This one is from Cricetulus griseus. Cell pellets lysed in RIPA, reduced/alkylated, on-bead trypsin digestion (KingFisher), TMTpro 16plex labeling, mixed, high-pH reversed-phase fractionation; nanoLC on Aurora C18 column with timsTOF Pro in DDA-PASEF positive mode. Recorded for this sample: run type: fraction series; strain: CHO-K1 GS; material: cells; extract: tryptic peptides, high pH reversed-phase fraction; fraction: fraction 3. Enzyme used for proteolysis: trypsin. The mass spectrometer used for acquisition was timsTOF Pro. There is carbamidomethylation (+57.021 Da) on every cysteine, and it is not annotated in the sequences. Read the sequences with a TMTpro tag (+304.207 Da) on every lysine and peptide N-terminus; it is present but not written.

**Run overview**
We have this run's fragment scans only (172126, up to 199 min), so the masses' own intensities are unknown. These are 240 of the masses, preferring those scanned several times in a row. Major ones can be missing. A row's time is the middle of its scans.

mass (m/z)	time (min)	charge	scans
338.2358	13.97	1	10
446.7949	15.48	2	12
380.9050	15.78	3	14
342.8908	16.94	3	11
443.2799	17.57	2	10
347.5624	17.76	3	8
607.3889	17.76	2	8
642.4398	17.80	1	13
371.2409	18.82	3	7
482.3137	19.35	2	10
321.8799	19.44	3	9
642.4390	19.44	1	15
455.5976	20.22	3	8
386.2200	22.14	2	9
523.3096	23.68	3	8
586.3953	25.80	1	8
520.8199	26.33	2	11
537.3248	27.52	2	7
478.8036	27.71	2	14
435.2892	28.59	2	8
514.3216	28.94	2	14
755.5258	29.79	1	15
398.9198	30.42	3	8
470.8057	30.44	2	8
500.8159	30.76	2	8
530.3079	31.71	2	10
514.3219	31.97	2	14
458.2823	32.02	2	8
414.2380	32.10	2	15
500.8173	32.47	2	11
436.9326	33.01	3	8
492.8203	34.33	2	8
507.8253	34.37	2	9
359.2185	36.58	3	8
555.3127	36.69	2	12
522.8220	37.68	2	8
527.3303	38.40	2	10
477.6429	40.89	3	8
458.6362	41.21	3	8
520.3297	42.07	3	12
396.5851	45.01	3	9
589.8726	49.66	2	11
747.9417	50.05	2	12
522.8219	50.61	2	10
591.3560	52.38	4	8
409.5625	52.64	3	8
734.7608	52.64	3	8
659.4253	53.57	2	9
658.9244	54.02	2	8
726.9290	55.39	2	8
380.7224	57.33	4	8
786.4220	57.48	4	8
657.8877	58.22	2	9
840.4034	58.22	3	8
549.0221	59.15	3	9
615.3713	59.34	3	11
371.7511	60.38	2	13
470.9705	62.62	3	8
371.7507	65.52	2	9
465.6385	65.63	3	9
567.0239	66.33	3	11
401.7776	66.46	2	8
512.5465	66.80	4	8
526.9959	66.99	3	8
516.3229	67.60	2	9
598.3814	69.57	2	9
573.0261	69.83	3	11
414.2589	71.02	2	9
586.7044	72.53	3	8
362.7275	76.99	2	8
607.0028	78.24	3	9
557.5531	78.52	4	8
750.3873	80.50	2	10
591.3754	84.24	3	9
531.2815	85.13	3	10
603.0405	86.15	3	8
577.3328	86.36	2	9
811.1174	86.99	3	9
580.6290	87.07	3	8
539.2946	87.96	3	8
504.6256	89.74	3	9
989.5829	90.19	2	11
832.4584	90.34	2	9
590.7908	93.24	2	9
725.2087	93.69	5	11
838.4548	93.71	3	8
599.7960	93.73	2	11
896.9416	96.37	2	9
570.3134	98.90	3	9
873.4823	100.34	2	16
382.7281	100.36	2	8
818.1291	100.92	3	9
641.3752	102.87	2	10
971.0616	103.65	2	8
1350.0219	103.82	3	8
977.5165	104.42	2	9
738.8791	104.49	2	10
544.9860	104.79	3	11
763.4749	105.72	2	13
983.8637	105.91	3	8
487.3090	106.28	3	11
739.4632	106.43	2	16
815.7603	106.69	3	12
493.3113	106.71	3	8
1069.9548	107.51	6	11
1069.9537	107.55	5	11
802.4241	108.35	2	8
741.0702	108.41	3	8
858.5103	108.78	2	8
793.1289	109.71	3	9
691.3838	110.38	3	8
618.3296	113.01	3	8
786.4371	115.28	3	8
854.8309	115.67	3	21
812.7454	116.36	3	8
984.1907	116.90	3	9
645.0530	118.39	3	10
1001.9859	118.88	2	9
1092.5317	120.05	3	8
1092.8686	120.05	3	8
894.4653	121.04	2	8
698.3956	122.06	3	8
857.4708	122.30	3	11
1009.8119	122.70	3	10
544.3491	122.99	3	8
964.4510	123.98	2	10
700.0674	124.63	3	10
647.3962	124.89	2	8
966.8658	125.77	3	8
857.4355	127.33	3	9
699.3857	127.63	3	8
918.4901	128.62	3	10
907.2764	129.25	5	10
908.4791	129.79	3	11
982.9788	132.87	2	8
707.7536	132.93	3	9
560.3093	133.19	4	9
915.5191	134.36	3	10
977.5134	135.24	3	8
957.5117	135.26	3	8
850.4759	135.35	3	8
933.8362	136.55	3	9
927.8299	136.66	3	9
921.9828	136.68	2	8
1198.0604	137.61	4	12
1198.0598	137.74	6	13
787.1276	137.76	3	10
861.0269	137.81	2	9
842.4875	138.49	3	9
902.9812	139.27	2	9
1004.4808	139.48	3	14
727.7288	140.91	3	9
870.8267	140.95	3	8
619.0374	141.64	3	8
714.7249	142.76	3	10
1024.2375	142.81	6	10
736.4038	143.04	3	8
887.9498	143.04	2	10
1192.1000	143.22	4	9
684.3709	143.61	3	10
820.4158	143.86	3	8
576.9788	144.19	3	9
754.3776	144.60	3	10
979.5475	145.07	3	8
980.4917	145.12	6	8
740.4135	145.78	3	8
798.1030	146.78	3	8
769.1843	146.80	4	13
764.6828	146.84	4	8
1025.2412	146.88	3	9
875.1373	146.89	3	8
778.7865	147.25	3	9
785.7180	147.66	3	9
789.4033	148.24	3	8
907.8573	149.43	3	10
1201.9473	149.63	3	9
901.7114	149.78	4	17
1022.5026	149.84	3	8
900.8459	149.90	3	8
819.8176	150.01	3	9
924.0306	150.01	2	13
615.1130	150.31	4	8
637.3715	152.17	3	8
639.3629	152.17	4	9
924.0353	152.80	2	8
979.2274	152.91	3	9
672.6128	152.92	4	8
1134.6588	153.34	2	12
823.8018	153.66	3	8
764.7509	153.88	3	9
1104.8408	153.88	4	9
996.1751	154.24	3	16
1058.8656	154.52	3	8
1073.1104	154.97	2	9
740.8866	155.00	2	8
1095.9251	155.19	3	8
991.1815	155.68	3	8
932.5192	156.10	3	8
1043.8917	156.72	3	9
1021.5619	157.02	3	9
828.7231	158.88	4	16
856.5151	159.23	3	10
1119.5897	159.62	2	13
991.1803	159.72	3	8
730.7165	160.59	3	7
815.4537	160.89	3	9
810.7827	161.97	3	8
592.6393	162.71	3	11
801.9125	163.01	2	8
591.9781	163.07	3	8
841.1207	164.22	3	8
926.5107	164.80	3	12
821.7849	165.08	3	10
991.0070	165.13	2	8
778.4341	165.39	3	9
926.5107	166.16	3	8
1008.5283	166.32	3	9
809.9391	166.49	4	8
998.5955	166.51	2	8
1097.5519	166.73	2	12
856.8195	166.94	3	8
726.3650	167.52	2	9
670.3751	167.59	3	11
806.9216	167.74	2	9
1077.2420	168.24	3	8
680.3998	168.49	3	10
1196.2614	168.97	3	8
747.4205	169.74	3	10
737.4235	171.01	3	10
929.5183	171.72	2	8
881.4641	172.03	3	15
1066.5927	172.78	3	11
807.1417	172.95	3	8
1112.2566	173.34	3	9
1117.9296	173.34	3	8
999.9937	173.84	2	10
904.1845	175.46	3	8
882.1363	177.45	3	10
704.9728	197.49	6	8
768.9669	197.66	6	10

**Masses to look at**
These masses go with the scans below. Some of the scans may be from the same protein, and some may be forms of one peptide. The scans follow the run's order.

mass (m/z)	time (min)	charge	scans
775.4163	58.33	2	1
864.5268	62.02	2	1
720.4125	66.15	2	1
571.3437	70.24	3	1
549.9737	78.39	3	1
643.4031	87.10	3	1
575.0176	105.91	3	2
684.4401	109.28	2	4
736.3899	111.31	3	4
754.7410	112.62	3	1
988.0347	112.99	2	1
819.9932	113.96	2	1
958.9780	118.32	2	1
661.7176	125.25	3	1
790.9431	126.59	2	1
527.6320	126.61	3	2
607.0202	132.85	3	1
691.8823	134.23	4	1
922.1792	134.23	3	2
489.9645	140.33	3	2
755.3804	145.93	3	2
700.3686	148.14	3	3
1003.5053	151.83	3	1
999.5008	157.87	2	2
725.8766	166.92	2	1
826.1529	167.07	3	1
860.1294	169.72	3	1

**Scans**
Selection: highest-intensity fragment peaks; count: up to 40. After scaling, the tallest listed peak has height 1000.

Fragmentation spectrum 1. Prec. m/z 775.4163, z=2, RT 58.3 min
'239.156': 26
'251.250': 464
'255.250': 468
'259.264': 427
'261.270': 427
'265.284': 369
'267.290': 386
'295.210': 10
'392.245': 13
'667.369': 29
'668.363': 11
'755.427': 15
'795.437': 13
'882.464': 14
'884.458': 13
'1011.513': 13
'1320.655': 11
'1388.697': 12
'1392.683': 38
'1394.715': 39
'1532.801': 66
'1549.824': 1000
Peak identities:
m/z 668.363: y3 +CGK
m/z 1011.513: y6 +QQS
m/z 392.245: b1 +S
m/z 667.369: b3 +FQ
m/z 795.437: b4 +Q
m/z 882.464: b5 +S
m/z 1549.824: p
Suggested sequence: SFQQSCGK
How sure: 0.90
Source protein: Guanine nucleotide-binding protein-like 3 (Gnl3, A0A9J7F2E1)

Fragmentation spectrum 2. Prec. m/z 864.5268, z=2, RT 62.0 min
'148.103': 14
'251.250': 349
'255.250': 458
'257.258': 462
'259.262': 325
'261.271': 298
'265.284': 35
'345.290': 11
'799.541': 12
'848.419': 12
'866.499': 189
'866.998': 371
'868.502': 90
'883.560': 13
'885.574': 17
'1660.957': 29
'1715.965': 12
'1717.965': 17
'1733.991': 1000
Peak identities: -
Suggested sequence: no reliable match

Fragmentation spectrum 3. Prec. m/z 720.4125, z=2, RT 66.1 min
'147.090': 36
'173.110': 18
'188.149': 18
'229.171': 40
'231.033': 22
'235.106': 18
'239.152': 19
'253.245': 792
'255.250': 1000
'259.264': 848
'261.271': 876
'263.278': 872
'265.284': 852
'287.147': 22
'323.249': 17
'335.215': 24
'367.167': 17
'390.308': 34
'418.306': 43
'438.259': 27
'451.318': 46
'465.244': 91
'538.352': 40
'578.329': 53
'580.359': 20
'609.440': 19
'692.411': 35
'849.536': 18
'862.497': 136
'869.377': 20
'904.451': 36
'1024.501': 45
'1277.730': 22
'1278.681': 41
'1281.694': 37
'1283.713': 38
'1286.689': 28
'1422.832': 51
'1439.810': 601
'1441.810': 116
Peak identities:
m/z 451.318: y1 +K
m/z 580.359: y2 +E
m/z 862.497: y5 +PQG
m/z 465.244: b1 +C
m/z 578.329: b2 +L
m/z 1439.810: p
Suggested sequence: CLPQGEK
How sure: 0.45
Other candidates: none of these, probability 0.55
Source protein: Glutamine synthetase (Glul, A0A9J7JS16), if the peptide is right

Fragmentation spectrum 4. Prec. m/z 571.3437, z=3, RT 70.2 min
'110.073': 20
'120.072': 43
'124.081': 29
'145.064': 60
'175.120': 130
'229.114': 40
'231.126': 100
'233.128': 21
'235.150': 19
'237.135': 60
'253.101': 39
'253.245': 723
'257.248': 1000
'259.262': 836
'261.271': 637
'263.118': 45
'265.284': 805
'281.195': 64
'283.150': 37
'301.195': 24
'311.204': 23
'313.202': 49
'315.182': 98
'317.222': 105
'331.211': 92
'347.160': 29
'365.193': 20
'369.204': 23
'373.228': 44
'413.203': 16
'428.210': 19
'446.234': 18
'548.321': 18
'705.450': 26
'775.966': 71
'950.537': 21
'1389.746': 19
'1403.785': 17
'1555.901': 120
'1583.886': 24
Peak identities:
m/z 175.120: y1 +R
m/z 331.211: y3 +GV
m/z 446.234: y4 +D
m/z 705.450: b4
Suggested sequence: SVTLKEDGVR
How sure: 0.75
Other candidates: none of these, probability 0.25
Source protein: Solute carrier family 25 member 3 (Slc25a3, A0A8C2M651), if the peptide is right

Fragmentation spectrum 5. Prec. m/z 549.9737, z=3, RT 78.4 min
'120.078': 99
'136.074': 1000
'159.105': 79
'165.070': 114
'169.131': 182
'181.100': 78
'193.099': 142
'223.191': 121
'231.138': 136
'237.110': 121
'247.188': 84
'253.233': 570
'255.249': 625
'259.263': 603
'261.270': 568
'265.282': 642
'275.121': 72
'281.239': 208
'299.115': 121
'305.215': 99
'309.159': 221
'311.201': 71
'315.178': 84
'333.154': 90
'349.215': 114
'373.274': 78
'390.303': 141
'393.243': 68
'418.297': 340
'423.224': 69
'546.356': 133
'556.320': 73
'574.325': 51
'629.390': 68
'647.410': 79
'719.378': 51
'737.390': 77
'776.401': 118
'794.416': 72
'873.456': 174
Peak identities: -
Suggested sequence: unassigned

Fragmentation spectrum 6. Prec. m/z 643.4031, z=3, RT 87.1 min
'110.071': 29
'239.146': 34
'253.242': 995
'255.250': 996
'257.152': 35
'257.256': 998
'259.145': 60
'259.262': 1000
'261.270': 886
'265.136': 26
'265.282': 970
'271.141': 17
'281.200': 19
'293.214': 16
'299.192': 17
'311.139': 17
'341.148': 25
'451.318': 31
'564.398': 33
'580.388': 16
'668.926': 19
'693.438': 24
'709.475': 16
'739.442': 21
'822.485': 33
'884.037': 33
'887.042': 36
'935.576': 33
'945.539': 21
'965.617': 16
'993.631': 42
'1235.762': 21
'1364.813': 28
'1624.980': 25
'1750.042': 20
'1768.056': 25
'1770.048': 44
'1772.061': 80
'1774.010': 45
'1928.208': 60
Peak identities:
m/z 451.318: y1 +K
m/z 564.398: y2 +L
m/z 693.438: y3 +E
m/z 822.485: y4 +E
m/z 935.576: y5 +L
m/z 993.631: b3 +KQQ
m/z 1235.762: b5 +LE
m/z 1364.813: b6 +E
m/z 739.442: b7^2 +L
Suggested sequence: KQQLEELK
How sure: 0.75
Other candidates: KQQIEELK, probability 0.15
These differ only by I and L, which have the same mass.
Source protein: Guanine nucleotide-binding protein-like 3 (Gnl3, A0A9J7F2E1)

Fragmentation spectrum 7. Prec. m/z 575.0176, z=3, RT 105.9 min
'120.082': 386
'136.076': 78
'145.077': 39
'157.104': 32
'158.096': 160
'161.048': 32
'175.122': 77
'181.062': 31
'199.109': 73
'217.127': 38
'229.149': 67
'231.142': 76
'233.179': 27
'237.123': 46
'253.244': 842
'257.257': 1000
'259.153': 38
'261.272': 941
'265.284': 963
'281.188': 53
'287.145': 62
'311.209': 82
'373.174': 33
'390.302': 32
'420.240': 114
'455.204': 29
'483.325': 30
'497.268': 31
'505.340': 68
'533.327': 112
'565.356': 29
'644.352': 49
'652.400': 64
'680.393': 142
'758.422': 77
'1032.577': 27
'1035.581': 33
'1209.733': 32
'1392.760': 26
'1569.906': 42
Peak identities:
m/z 175.122: y1 +R
m/z 758.422: y6
m/z 533.327: b2 +LD
m/z 483.325: b3^2 +K
m/z 1209.733: b5 +PF
m/z 497.268: y4-NH3
m/z 644.352: y5-NH3
m/z 390.302: a1
m/z 505.340: a2
m/z 120.082: imm. F
Suggested sequence: LDKPFPELR
How sure: 0.90
Source protein: NEDD8-activating enzyme E1 regulatory subunit (Nae1, A0A9J7FJL3)

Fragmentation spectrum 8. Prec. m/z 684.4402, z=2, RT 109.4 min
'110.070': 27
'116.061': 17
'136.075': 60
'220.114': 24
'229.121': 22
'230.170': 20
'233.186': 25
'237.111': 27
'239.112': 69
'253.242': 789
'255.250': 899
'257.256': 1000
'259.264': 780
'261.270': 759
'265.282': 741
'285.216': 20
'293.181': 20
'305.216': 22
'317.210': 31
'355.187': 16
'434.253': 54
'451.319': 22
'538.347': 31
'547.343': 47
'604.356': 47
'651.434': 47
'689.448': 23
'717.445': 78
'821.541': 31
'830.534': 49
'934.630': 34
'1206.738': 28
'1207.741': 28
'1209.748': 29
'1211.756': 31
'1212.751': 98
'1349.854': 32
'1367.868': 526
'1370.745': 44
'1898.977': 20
Peak identities:
m/z 451.319: y1 +K
m/z 538.347: y2 +S
m/z 651.434: y3 +L
m/z 821.541: y5 +GI
m/z 934.630: y6 +L
m/z 434.253: b1 +E
m/z 547.343: b2 +L
m/z 604.356: b3 +G
m/z 717.445: b4 +I
m/z 830.534: b5 +L
m/z 689.448: a4
m/z 1367.868: p
m/z 305.216: tag ion
Suggested sequence: ELGILSK
How sure: 0.90
Source protein: Putative small subunit processome component 20 like protein (H671_1g1908, A0A061IKS1)

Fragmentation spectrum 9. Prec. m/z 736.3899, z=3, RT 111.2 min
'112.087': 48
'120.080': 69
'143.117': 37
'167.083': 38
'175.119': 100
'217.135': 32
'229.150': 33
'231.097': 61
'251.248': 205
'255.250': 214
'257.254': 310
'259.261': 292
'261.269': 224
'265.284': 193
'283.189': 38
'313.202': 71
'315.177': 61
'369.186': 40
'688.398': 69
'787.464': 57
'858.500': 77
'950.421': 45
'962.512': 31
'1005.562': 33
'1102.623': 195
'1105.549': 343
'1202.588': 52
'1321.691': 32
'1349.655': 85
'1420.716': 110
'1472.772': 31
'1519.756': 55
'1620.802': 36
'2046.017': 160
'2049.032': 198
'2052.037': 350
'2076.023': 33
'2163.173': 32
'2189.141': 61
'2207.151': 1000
Peak identities:
m/z 175.119: y1 +R
m/z 688.398: y6
m/z 787.464: y7 +V
m/z 858.500: y8 +A
m/z 1005.562: y9 +F
m/z 1102.623: y10 +P
m/z 1105.549: b7
m/z 1202.588: b8 +P
m/z 1349.655: b9 +F
m/z 1420.716: b10 +A
m/z 1519.756: b11 +V
m/z 1620.802: b12 +T
m/z 2207.151: p
m/z 112.087: imm. R-NH3
m/z 120.080: imm. F
Suggested sequence: RPSANCDPFAVTEAIVR
How sure: 0.90
Source protein: Glutamine synthetase (Glul, A0A9J7JS16)

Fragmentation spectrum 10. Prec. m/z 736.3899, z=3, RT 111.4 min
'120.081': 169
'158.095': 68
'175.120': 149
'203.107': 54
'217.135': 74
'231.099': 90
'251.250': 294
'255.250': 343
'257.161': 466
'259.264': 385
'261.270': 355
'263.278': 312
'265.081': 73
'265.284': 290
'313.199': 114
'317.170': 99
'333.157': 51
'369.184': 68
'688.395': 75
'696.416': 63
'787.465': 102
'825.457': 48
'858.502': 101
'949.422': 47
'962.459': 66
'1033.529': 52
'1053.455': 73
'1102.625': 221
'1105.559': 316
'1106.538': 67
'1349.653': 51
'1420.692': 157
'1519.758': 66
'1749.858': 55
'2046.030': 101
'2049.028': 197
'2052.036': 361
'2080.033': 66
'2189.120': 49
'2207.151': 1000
The same precursor as scan 9 and at about the same time. The peaks in common include scan 9's b9, b10, b11, y1, y6, y7, y8 and y10.
Peak identities:
m/z 175.120: y1 +R
m/z 688.395: y6
m/z 787.465: y7 +V
m/z 858.502: y8 +A
m/z 1102.625: y10 +PF
m/z 1349.653: b9
m/z 1420.692: b10 +A
m/z 1519.758: b11 +V
m/z 1749.858: b13 +TE
m/z 158.095: y1-NH3
m/z 257.161: y2-NH3
m/z 2207.151: p
m/z 120.081: imm. F
Suggested sequence: RPSANCDPFAVTEAIVR
How sure: 0.90
Source protein: Glutamine synthetase (Glul, A0A9J7JS16)

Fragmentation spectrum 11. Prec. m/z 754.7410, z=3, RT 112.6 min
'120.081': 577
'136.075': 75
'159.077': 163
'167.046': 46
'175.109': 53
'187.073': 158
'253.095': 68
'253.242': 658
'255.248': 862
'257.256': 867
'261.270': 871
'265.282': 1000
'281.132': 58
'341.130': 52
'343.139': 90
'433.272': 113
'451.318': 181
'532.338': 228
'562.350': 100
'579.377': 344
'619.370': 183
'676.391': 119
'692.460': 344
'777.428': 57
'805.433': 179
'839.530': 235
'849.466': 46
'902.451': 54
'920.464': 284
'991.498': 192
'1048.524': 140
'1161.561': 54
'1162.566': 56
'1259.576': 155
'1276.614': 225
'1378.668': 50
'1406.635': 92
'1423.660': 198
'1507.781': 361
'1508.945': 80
Peak identities:
m/z 451.318: y1 +K
m/z 579.377: y2 +Q
m/z 692.460: y3 +L
m/z 839.530: y4 +F
m/z 433.272: b1 +Q
m/z 532.338: b2 +V
m/z 619.370: b3 +S
m/z 676.391: b4 +G
m/z 805.433: b5 +E
m/z 920.464: b6 +D
m/z 991.498: b7 +A
m/z 1048.524: b8 +G
m/z 1162.566: b9 +N
m/z 1276.614: b10 +N
m/z 1423.660: b11 +F
m/z 562.350: y2-NH3
m/z 902.451: b6-H2O
m/z 1259.576: b10-NH3
m/z 1406.635: b11-NH3
m/z 120.081: imm. F
Suggested sequence: QVSGEDAGNNFFLQK
How sure: 0.99
Source protein: NEDD8-activating enzyme E1 regulatory subunit (Nae1, A0A9J7FJL3)

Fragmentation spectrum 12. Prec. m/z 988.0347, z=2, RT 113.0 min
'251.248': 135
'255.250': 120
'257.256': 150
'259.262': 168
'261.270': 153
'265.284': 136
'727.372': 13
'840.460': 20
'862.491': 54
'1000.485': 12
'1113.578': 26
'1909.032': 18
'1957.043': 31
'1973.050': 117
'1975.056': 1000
Peak identities:
m/z 862.491: y5
m/z 727.372: b3 +QMY
m/z 840.460: b4 +L
m/z 1000.485: b5 +C
m/z 1113.578: b6 +L
m/z 1975.056: p
Suggested sequence: QMYLCLPQGEK
How sure: 0.90
Source protein: Glutamine synthetase (Glul, A0A9J7JS16)

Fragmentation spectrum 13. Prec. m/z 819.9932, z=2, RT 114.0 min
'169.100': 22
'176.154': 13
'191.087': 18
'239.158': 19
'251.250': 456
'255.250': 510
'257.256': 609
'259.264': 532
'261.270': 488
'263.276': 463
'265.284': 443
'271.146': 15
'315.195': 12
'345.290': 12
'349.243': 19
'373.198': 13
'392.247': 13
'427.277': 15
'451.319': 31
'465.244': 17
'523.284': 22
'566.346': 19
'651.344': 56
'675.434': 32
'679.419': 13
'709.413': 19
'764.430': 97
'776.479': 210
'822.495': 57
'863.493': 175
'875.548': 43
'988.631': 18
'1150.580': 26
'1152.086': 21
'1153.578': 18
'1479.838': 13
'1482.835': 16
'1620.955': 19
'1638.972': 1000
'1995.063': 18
Peak identities:
m/z 451.319: y1 +K
m/z 566.346: y2 +D
m/z 679.419: y3 +L
m/z 776.479: y4 +P
m/z 875.548: y5 +V
m/z 988.631: y6 +I
m/z 392.247: b1 +S
m/z 523.284: b2 +M
m/z 651.344: b3 +Q
m/z 764.430: b4 +I
m/z 863.493: b5 +V
m/z 1638.972: p
Suggested sequence: SMQIVPLDK
How sure: 0.90
Source protein: Guanine nucleotide-binding protein-like 3 (Gnl3, A0A9J7F2E1)

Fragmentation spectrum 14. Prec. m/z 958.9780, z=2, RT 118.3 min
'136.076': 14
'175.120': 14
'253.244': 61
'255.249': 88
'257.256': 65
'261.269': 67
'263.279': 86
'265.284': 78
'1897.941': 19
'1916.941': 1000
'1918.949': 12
Peak identities:
m/z 175.120: y1 +R
m/z 1916.941: p
m/z 136.076: imm. Y
Suggested sequence: SNMLGEENTYLWR
How sure: 0.60
Other candidates: none of these, probability 0.40
Source protein: Solute carrier family 25 member 3 (Slc25a3, A0A8C2M651), if the peptide is right

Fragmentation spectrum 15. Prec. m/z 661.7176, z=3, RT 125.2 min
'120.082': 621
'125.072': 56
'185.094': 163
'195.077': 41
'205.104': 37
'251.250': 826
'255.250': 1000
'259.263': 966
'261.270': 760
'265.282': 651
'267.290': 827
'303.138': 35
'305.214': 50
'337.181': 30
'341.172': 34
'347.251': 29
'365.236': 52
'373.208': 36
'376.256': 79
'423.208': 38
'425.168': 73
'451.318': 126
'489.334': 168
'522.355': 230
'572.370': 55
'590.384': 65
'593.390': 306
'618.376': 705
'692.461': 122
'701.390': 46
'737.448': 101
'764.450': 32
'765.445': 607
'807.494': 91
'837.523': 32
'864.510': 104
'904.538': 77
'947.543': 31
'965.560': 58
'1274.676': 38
Peak identities:
m/z 451.318: y1 +K
m/z 522.355: y2 +A
m/z 593.390: y3 +A
m/z 692.461: y4 +V
m/z 807.494: y5 +D
m/z 904.538: y6 +P
m/z 489.334: b2 +AL
m/z 618.376: b3 +E
m/z 765.445: b4 +F
m/z 864.510: b5 +V
m/z 965.560: b6 +T
m/z 947.543: b6-H2O
m/z 590.384: a3
m/z 737.448: a4
m/z 120.082: imm. F
m/z 305.214: tag ion
Suggested sequence: ALEFVTNPDVAAK
How sure: 0.99
Source protein: Putative small subunit processome component 20 like protein (H671_1g1908, A0A061IKS1)

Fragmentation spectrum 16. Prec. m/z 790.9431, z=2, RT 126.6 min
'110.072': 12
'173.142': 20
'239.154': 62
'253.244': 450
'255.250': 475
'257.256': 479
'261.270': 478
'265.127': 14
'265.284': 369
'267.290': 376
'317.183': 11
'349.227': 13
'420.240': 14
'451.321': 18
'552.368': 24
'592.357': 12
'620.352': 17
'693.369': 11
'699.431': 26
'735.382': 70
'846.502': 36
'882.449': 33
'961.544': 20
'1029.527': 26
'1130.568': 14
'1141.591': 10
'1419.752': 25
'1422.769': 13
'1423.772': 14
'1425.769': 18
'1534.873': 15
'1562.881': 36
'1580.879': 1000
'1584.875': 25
Peak identities:
m/z 451.321: y1 +K
m/z 552.368: y2 +T
m/z 699.431: y3 +F
m/z 846.502: y4 +F
m/z 961.544: y5 +D
m/z 420.240: b1 +D
m/z 620.352: b3 +SL
m/z 735.382: b4 +D
m/z 882.449: b5 +F
m/z 1029.527: b6 +F
m/z 1130.568: b7 +T
m/z 592.357: a3
m/z 1580.879: p
Suggested sequence: DSLDFFTK
How sure: 0.90
Source protein: Guanine nucleotide-binding protein-like 3 (Gnl3, A0A9J7F2E1)

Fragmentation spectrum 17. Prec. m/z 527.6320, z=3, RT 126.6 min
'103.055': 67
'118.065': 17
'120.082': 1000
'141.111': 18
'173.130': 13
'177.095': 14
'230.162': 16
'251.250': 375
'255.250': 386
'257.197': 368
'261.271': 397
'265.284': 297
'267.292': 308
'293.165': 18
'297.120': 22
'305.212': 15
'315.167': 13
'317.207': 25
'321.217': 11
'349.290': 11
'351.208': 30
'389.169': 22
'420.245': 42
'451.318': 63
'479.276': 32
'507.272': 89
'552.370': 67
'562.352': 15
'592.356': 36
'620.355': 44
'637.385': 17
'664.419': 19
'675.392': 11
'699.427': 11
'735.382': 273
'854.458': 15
Same neutral mass as scan 16, in a different charge state and at about the same time. The peaks in common include that scan's b3, b4, y1, y2 and y3.
Peak identities:
m/z 451.318: y1 +K
m/z 552.370: y2 +T
m/z 699.427: y3 +F
m/z 507.272: b2 +DS
m/z 620.355: b3 +L
m/z 735.382: b4 +D
m/z 479.276: a2
m/z 592.356: a3
m/z 120.082: imm. F
m/z 305.212: tag ion
Suggested sequence: DSLDFFTK
How sure: 0.99
Source protein: Guanine nucleotide-binding protein-like 3 (Gnl3, A0A9J7F2E1)

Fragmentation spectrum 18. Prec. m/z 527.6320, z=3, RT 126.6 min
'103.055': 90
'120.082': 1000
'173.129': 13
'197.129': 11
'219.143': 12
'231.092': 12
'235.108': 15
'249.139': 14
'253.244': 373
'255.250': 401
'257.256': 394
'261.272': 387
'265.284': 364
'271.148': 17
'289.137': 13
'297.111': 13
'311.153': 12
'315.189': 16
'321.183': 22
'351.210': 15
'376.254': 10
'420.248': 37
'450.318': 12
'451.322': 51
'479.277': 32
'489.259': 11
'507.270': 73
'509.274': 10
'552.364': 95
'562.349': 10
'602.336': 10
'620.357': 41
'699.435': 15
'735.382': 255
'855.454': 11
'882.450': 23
Same precursor as scan 17 and at about the same time. The peaks in common include scan 17's b2, b3, b4, y1, y2 and y3.
Peak identities:
m/z 451.322: y1 +K
m/z 552.364: y2 +T
m/z 699.435: y3 +F
m/z 321.183: y5^3 +DF
m/z 420.248: b1 +D
m/z 507.270: b2 +S
m/z 620.357: b3 +L
m/z 735.382: b4 +D
m/z 882.450: b5 +F
m/z 489.259: b2-H2O
m/z 602.336: b3-H2O
m/z 479.277: a2
m/z 120.082: imm. F
Suggested sequence: DSLDFFTK
How sure: 0.99
Source protein: Guanine nucleotide-binding protein-like 3 (Gnl3, A0A9J7F2E1)

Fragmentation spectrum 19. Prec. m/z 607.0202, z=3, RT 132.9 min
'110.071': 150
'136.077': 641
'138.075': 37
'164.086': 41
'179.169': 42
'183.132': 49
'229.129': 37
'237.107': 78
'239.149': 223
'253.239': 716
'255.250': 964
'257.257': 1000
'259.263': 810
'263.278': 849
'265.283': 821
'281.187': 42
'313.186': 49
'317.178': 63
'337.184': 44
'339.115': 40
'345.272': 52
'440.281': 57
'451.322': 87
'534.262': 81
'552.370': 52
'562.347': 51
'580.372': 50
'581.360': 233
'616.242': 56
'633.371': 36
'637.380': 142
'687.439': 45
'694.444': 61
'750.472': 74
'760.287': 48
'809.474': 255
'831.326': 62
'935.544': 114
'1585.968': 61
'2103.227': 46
Peak identities:
m/z 451.322: y1 +K
m/z 580.372: y2 +E
m/z 637.380: y3 +G
m/z 750.472: y4 +L
m/z 581.360: b2 +YI
m/z 694.444: b3 +L
m/z 809.474: b4 +D
m/z 562.347: y2-H2O
m/z 440.281: a1
m/z 136.077: imm. Y
Suggested sequence: YILDYPLGEK
How sure: 0.99
Source protein: Putative small subunit processome component 20 like protein (H671_1g1908, A0A061IKS1)

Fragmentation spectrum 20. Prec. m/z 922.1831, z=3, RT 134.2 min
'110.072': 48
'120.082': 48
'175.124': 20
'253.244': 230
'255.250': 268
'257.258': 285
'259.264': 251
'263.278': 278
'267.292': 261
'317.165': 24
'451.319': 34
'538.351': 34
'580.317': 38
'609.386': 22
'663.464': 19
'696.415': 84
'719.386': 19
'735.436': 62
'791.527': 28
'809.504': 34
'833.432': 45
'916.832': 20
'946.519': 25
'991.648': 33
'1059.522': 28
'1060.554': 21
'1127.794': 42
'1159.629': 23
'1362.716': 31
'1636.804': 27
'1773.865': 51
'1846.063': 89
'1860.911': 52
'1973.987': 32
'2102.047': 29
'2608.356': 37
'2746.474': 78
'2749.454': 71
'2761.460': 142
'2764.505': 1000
Peak identities:
m/z 451.319: y1 +K
m/z 663.464: y3 +VL
m/z 791.527: y4 +Q
m/z 991.648: y6 +SI
m/z 1636.804: b12
m/z 1773.865: b13 +H
m/z 1860.911: b14 +S
m/z 1973.987: b15 +I
m/z 2102.047: b16 +Q
m/z 2764.505: p
m/z 110.072: imm. H
m/z 120.082: imm. F
Suggested sequence: GFNLEELETNNAHSIQVLK
How sure: 0.90
Source protein: Guanine nucleotide-binding protein-like 3 (Gnl3, A0A9J7F2E1)

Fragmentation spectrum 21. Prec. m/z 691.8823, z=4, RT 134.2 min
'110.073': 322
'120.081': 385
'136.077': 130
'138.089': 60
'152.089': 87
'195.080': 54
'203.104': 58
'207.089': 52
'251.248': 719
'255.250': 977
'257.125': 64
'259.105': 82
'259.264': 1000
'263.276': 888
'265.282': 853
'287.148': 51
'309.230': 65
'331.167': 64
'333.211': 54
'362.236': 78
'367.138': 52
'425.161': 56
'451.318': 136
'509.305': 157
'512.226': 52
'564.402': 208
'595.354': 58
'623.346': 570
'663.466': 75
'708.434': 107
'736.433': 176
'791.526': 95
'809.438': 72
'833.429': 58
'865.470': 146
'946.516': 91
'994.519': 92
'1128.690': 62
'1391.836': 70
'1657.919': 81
The same neutral mass as scan 20, at another charge and at about the same time. Shared peaks include scan 20's y1, y3 and y4.
Peak identities:
m/z 451.318: y1 +K
m/z 564.402: y2 +L
m/z 663.466: y3 +V
m/z 791.526: y4 +Q
m/z 1128.690: y7 +HSI
m/z 1657.919: y12
m/z 362.236: b1 +G
m/z 509.305: b2 +F
m/z 623.346: b3 +N
m/z 736.433: b4 +L
m/z 865.470: b5 +E
m/z 994.519: b6 +E
m/z 595.354: a3
m/z 708.434: a4
m/z 110.073: imm. H
m/z 120.081: imm. F
Suggested sequence: GFNLEELETNNAHSIQVLK
How sure: 0.99
Source protein: Guanine nucleotide-binding protein-like 3 (Gnl3, A0A9J7F2E1)

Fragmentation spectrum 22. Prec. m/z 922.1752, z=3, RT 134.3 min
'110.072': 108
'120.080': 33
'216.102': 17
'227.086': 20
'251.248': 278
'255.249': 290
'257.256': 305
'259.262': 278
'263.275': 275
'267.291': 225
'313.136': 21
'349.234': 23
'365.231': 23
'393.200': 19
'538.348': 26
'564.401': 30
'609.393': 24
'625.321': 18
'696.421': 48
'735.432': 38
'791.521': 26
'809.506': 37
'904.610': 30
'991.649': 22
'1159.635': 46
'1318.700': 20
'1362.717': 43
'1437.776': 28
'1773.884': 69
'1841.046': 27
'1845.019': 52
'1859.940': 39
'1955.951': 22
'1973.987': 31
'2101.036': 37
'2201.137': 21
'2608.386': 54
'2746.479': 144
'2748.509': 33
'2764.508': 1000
The same precursor as scan 20 and at about the same time. Shared peaks include scan 20's b13, b15, y4 and y6.
Peak identities:
m/z 564.401: y2 +LK
m/z 791.521: y4 +QV
m/z 904.610: y5 +I
m/z 991.649: y6 +S
m/z 1773.884: b13
m/z 1973.987: b15 +SI
m/z 2201.137: b17 +QV
m/z 1955.951: b15-H2O
m/z 2764.508: p
m/z 110.072: imm. H
m/z 120.080: imm. F
Suggested sequence: GFNLEELETNNAHSIQVLK
How sure: 0.60
Other candidates: none of these, probability 0.40
Source protein: Guanine nucleotide-binding protein-like 3 (Gnl3, A0A9J7F2E1), if the peptide is right

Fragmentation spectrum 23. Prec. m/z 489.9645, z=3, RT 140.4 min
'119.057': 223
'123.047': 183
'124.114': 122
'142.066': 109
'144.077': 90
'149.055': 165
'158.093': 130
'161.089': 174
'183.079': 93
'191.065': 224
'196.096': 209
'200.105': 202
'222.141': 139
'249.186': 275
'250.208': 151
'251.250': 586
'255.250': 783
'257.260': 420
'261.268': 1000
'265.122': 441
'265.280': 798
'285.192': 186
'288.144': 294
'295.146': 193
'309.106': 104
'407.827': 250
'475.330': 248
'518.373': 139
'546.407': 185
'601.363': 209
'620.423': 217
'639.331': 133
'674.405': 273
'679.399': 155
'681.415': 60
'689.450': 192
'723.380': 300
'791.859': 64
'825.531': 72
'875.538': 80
Peak identities: -
Suggested sequence: unidentified

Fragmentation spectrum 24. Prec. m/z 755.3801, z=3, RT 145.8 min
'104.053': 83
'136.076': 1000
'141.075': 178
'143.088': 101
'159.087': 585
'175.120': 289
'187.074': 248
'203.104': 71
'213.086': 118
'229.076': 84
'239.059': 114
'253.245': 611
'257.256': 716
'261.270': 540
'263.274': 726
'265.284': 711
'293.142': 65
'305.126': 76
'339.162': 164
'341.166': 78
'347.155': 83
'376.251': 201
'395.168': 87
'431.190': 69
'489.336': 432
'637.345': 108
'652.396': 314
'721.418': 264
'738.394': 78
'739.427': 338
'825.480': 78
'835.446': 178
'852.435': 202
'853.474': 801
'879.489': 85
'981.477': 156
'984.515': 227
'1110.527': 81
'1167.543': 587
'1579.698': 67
Peak identities:
m/z 175.120: y1 +R
m/z 637.345: y4 +YLW
m/z 738.394: y5 +T
m/z 852.435: y6 +N
m/z 981.477: y7 +E
m/z 1110.527: y8 +E
m/z 1167.543: y9 +G
m/z 376.251: b1 +A
m/z 489.336: b2 +L
m/z 652.396: b3 +Y
m/z 739.427: b4 +S
m/z 853.474: b5 +N
m/z 984.515: b6 +M
m/z 721.418: b4-H2O
m/z 825.480: a5
m/z 104.053: imm. M
m/z 136.076: imm. Y
Suggested sequence: ALYSNMLGEENTYLWR
How sure: 0.99
Source protein: Solute carrier family 25 member 3 (Slc25a3, A0A8C2M651)

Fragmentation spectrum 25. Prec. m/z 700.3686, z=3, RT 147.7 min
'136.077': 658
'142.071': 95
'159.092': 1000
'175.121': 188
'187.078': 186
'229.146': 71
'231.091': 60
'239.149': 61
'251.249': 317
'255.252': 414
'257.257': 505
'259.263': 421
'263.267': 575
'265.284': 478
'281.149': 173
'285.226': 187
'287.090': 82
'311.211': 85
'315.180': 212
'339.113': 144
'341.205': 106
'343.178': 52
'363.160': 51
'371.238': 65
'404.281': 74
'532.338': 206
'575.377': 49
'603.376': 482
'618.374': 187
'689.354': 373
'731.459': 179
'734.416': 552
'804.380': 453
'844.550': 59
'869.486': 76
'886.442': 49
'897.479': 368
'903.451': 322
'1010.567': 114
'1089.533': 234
Peak identities:
m/z 175.121: y1 +R
m/z 689.354: y7
m/z 804.380: y8 +D
m/z 903.451: y9 +V
m/z 1089.533: y10 +W
m/z 404.281: b1 +V
m/z 532.338: b2 +Q
m/z 603.376: b3 +A
m/z 734.416: b4 +M
m/z 897.479: b5 +Y
m/z 1010.567: b6 +I
m/z 575.377: a3
m/z 869.486: a5
m/z 136.077: imm. Y
m/z 159.092: imm. W
Suggested sequence: VQAMYIWVDGTGEGLR
How sure: 0.99
Source protein: Glutamine synthetase (Glul, A0A9J7JS16)

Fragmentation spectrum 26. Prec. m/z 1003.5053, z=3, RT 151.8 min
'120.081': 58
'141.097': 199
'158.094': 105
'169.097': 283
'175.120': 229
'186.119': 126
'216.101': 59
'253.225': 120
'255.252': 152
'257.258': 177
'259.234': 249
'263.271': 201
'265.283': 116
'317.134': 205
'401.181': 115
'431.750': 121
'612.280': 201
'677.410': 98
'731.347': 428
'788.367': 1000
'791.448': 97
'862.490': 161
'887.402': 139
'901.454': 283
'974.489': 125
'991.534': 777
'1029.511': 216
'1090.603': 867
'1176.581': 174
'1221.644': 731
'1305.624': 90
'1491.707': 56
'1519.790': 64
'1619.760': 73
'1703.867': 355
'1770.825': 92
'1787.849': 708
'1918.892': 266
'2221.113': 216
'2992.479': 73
Peak identities:
m/z 175.120: y1 +R
m/z 731.347: y6
m/z 788.367: y7 +G
m/z 901.454: y8 +I
m/z 1029.511: y9 +Q
m/z 1176.581: y10 +F
m/z 1305.624: y11 +E
m/z 1491.707: y12 +W
m/z 1619.760: y13 +Q
m/z 1787.849: y15 +PA
m/z 1918.892: y16 +M
m/z 677.410: b4
m/z 791.448: b5 +N
m/z 862.490: b6 +A
m/z 991.534: b7 +E
m/z 1090.603: b8 +V
m/z 1221.644: b9 +M
m/z 1703.867: b13
m/z 2221.113: b17
m/z 158.094: y1-NH3
m/z 1770.825: y15-NH3
m/z 169.097: int(PA)
m/z 612.280: int(PAQWE)
m/z 120.081: imm. F
Suggested sequence: ITGTNAEVMPAQWEFQIGPCEGIR
How sure: 0.99
Source protein: Glutamine synthetase (Glul, A0A9J7JS16)

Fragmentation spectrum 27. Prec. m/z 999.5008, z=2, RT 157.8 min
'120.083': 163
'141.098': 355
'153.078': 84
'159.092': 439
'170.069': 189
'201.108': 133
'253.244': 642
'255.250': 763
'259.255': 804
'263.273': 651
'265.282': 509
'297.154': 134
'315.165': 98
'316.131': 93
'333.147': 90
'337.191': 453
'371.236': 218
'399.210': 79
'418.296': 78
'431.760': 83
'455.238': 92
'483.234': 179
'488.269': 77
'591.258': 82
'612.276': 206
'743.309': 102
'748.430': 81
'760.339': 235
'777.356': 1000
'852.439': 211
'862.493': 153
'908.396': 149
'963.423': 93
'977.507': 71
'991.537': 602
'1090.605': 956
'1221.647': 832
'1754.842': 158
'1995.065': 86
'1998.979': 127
Against scan 26, the neutral mass is about 1010.51 Da lighter. The peaks in common include scan 26's b6, b7, b8 and b9. Moved by the same mass: that scan's y15 to 777.356 (y6 here), y16 to 908.396 (y7 here).
Peak identities:
m/z 777.356: y6
m/z 908.396: y7 +M
m/z 418.296: b1 +I
m/z 862.493: b6
m/z 991.537: b7 +E
m/z 1090.605: b8 +V
m/z 1221.647: b9 +M
m/z 591.258: y4-H2O
m/z 297.154: int(PAQ)
m/z 316.131: int(WE)
m/z 483.234: int(PAQW)
m/z 612.276: int(PAQWE)
m/z 120.083: imm. F
m/z 159.092: imm. W
Suggested sequence: ITGTNAEVMPAQWEF
How sure: 0.90
Source protein: Glutamine synthetase (Glul, A0A9J7JS16)

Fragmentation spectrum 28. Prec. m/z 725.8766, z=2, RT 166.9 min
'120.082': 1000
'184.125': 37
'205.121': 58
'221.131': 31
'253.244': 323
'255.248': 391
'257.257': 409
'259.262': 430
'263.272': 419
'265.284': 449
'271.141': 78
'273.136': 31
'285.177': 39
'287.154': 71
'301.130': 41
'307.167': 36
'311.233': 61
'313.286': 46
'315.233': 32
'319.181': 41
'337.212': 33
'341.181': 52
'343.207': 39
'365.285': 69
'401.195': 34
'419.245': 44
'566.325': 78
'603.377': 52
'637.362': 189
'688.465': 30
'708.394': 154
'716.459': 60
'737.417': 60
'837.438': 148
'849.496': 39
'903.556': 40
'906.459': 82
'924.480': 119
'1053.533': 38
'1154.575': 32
Peak identities:
m/z 566.325: b2 +NF
m/z 637.362: b3 +A
m/z 708.394: b4 +A
m/z 837.438: b5 +E
m/z 924.480: b6 +S
m/z 906.459: b6-H2O
m/z 1053.533: b7-H2O
m/z 1154.575: b8-H2O
m/z 120.082: imm. F
Suggested sequence: NFAAESFTFL
How sure: 0.99
Source protein: Putative small subunit processome component 20 like protein (H671_1g1908, A0A061IKS1)

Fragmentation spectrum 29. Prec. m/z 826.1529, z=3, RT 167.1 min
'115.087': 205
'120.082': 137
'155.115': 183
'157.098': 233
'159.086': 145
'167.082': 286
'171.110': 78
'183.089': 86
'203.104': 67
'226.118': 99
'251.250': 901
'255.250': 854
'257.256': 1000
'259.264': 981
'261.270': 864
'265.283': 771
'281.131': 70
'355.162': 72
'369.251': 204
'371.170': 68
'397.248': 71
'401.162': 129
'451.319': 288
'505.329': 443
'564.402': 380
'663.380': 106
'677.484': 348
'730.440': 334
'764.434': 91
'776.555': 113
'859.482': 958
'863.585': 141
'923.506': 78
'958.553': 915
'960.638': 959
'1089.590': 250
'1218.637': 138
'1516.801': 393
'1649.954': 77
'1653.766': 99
Peak identities:
m/z 451.319: y1 +K
m/z 564.402: y2 +L
m/z 677.484: y3 +L
m/z 776.555: y4 +V
m/z 863.585: y5 +S
m/z 960.638: y6 +P
m/z 505.329: b2 +SL
m/z 730.440: b4 +PQ
m/z 859.482: b5 +E
m/z 958.553: b6 +V
m/z 1089.590: b7 +M
m/z 1218.637: b8 +E
m/z 1516.801: b11 +ANL
m/z 226.118: int(PQ)
m/z 355.162: int(PQE)
Suggested sequence: SLPQEVMEANLPSVLLK
How sure: 0.99
Source protein: Putative small subunit processome component 20 like protein (H671_1g1908, A0A061IKS1)

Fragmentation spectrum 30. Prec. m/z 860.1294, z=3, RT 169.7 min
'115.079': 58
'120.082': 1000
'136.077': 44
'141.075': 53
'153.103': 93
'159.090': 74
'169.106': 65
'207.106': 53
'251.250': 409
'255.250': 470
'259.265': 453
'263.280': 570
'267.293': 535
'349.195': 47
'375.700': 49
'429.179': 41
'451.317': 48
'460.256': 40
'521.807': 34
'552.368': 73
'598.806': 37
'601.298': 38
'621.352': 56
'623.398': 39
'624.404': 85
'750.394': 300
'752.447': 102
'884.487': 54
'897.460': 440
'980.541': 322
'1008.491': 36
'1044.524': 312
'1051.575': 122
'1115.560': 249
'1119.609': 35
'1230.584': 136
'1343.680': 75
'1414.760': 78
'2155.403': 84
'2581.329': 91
Peak identities:
m/z 451.317: y1 +K
m/z 552.368: y2 +T
m/z 623.398: y3 +A
m/z 752.447: y4 +E
m/z 980.541: y6 +PM
m/z 1051.575: y7 +A
m/z 621.352: b4
m/z 750.394: b5 +E
m/z 897.460: b6 +F
m/z 1044.524: b7 +F
m/z 1115.560: b8 +A
m/z 1230.584: b9 +D
m/z 1343.680: b10 +I
m/z 429.179: int(APME)
m/z 120.082: imm. F
Suggested sequence: SASAEFFADIALAPMEATK
How sure: 0.99
Source protein: Solute carrier family 25 member 3 (Slc25a3, A0A8C2M651)

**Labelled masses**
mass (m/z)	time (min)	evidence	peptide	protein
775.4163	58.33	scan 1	SFQQSCGK	Gnl3
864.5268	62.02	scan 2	not assigned	-
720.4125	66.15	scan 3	CLPQGEK (only a guess)	Glul, if the peptide is right
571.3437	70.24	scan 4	SVTLKEDGVR (uncertain)	Slc25a3, if the peptide is right
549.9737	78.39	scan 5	not assigned	-
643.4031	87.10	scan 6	KQQLEELK (I or L uncertain)	Gnl3
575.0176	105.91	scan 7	LDKPFPELR	Nae1
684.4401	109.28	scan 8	ELGILSK	Putative small subunit processome component 20 like protein (A0A061IKS1)
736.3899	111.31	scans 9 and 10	RPSANCDPFAVTEAIVR	Glul
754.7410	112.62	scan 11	QVSGEDAGNNFFLQK	Nae1
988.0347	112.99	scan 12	QMYLCLPQGEK	Glul
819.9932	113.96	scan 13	SMQIVPLDK	Gnl3
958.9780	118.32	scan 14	SNMLGEENTYLWR (uncertain)	Slc25a3, if the peptide is right
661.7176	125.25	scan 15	ALEFVTNPDVAAK	Putative small subunit processome component 20 like protein (A0A061IKS1)
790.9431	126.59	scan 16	DSLDFFTK	Gnl3
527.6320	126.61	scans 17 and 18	DSLDFFTK	Gnl3
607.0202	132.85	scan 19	YILDYPLGEK	Putative small subunit processome component 20 like protein (A0A061IKS1)
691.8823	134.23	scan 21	GFNLEELETNNAHSIQVLK	Gnl3
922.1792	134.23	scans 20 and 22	GFNLEELETNNAHSIQVLK	Gnl3
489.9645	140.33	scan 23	not assigned	-
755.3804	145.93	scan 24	ALYSNMLGEENTYLWR	Slc25a3
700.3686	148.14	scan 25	VQAMYIWVDGTGEGLR	Glul
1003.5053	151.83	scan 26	ITGTNAEVMPAQWEFQIGPCEGIR	Glul
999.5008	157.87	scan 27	ITGTNAEVMPAQWEF	Glul
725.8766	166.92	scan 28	NFAAESFTFL	Putative small subunit processome component 20 like protein (A0A061IKS1)
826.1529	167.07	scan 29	SLPQEVMEANLPSVLLK	Putative small subunit processome component 20 like protein (A0A061IKS1)
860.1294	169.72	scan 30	SASAEFFADIALAPMEATK	Slc25a3

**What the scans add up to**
- Scans 1, 6, 13, 16, 17, 18, 20 and 21: 5 peptides of Guanine nucleotide-binding protein-like 3 (Gnl3, A0A9J7F2E1). These scans cover residues 68-75, 241-248, 286-294, 361-368 and 426-444 of its 541 residues. Scan 22 may belong here too.
- Scans 7 and 11: 2 peptides of NEDD8-activating enzyme E1 regulatory subunit (Nae1, A0A9J7FJL3). These scans cover residues 64-78 and 185-193 of its 534 residues.
- Scans 8, 15, 19, 28 and 29: 5 peptides of Putative small subunit processome component 20 like protein (H671_1g1908, A0A061IKS1). These scans cover residues 187-196, 1339-1345, 1838-1854, 2276-2285 and 2740-2752 of its 2793 residues.
- Scans 9, 10, 12, 25, 26 and 27: 5 peptides of Glutamine synthetase (Glul, A0A9J7JS16). These scans cover residues 15-41, 190-213 and 341-357 of its 373 residues. Scan 3 may belong here too.
- Scans 24 and 30: 2 peptides of Solute carrier family 25 member 3 (Slc25a3, A0A8C2M651). These scans cover residues 142-157 and 165-183 of its 358 residues. Scans 4 and 14 may belong here too.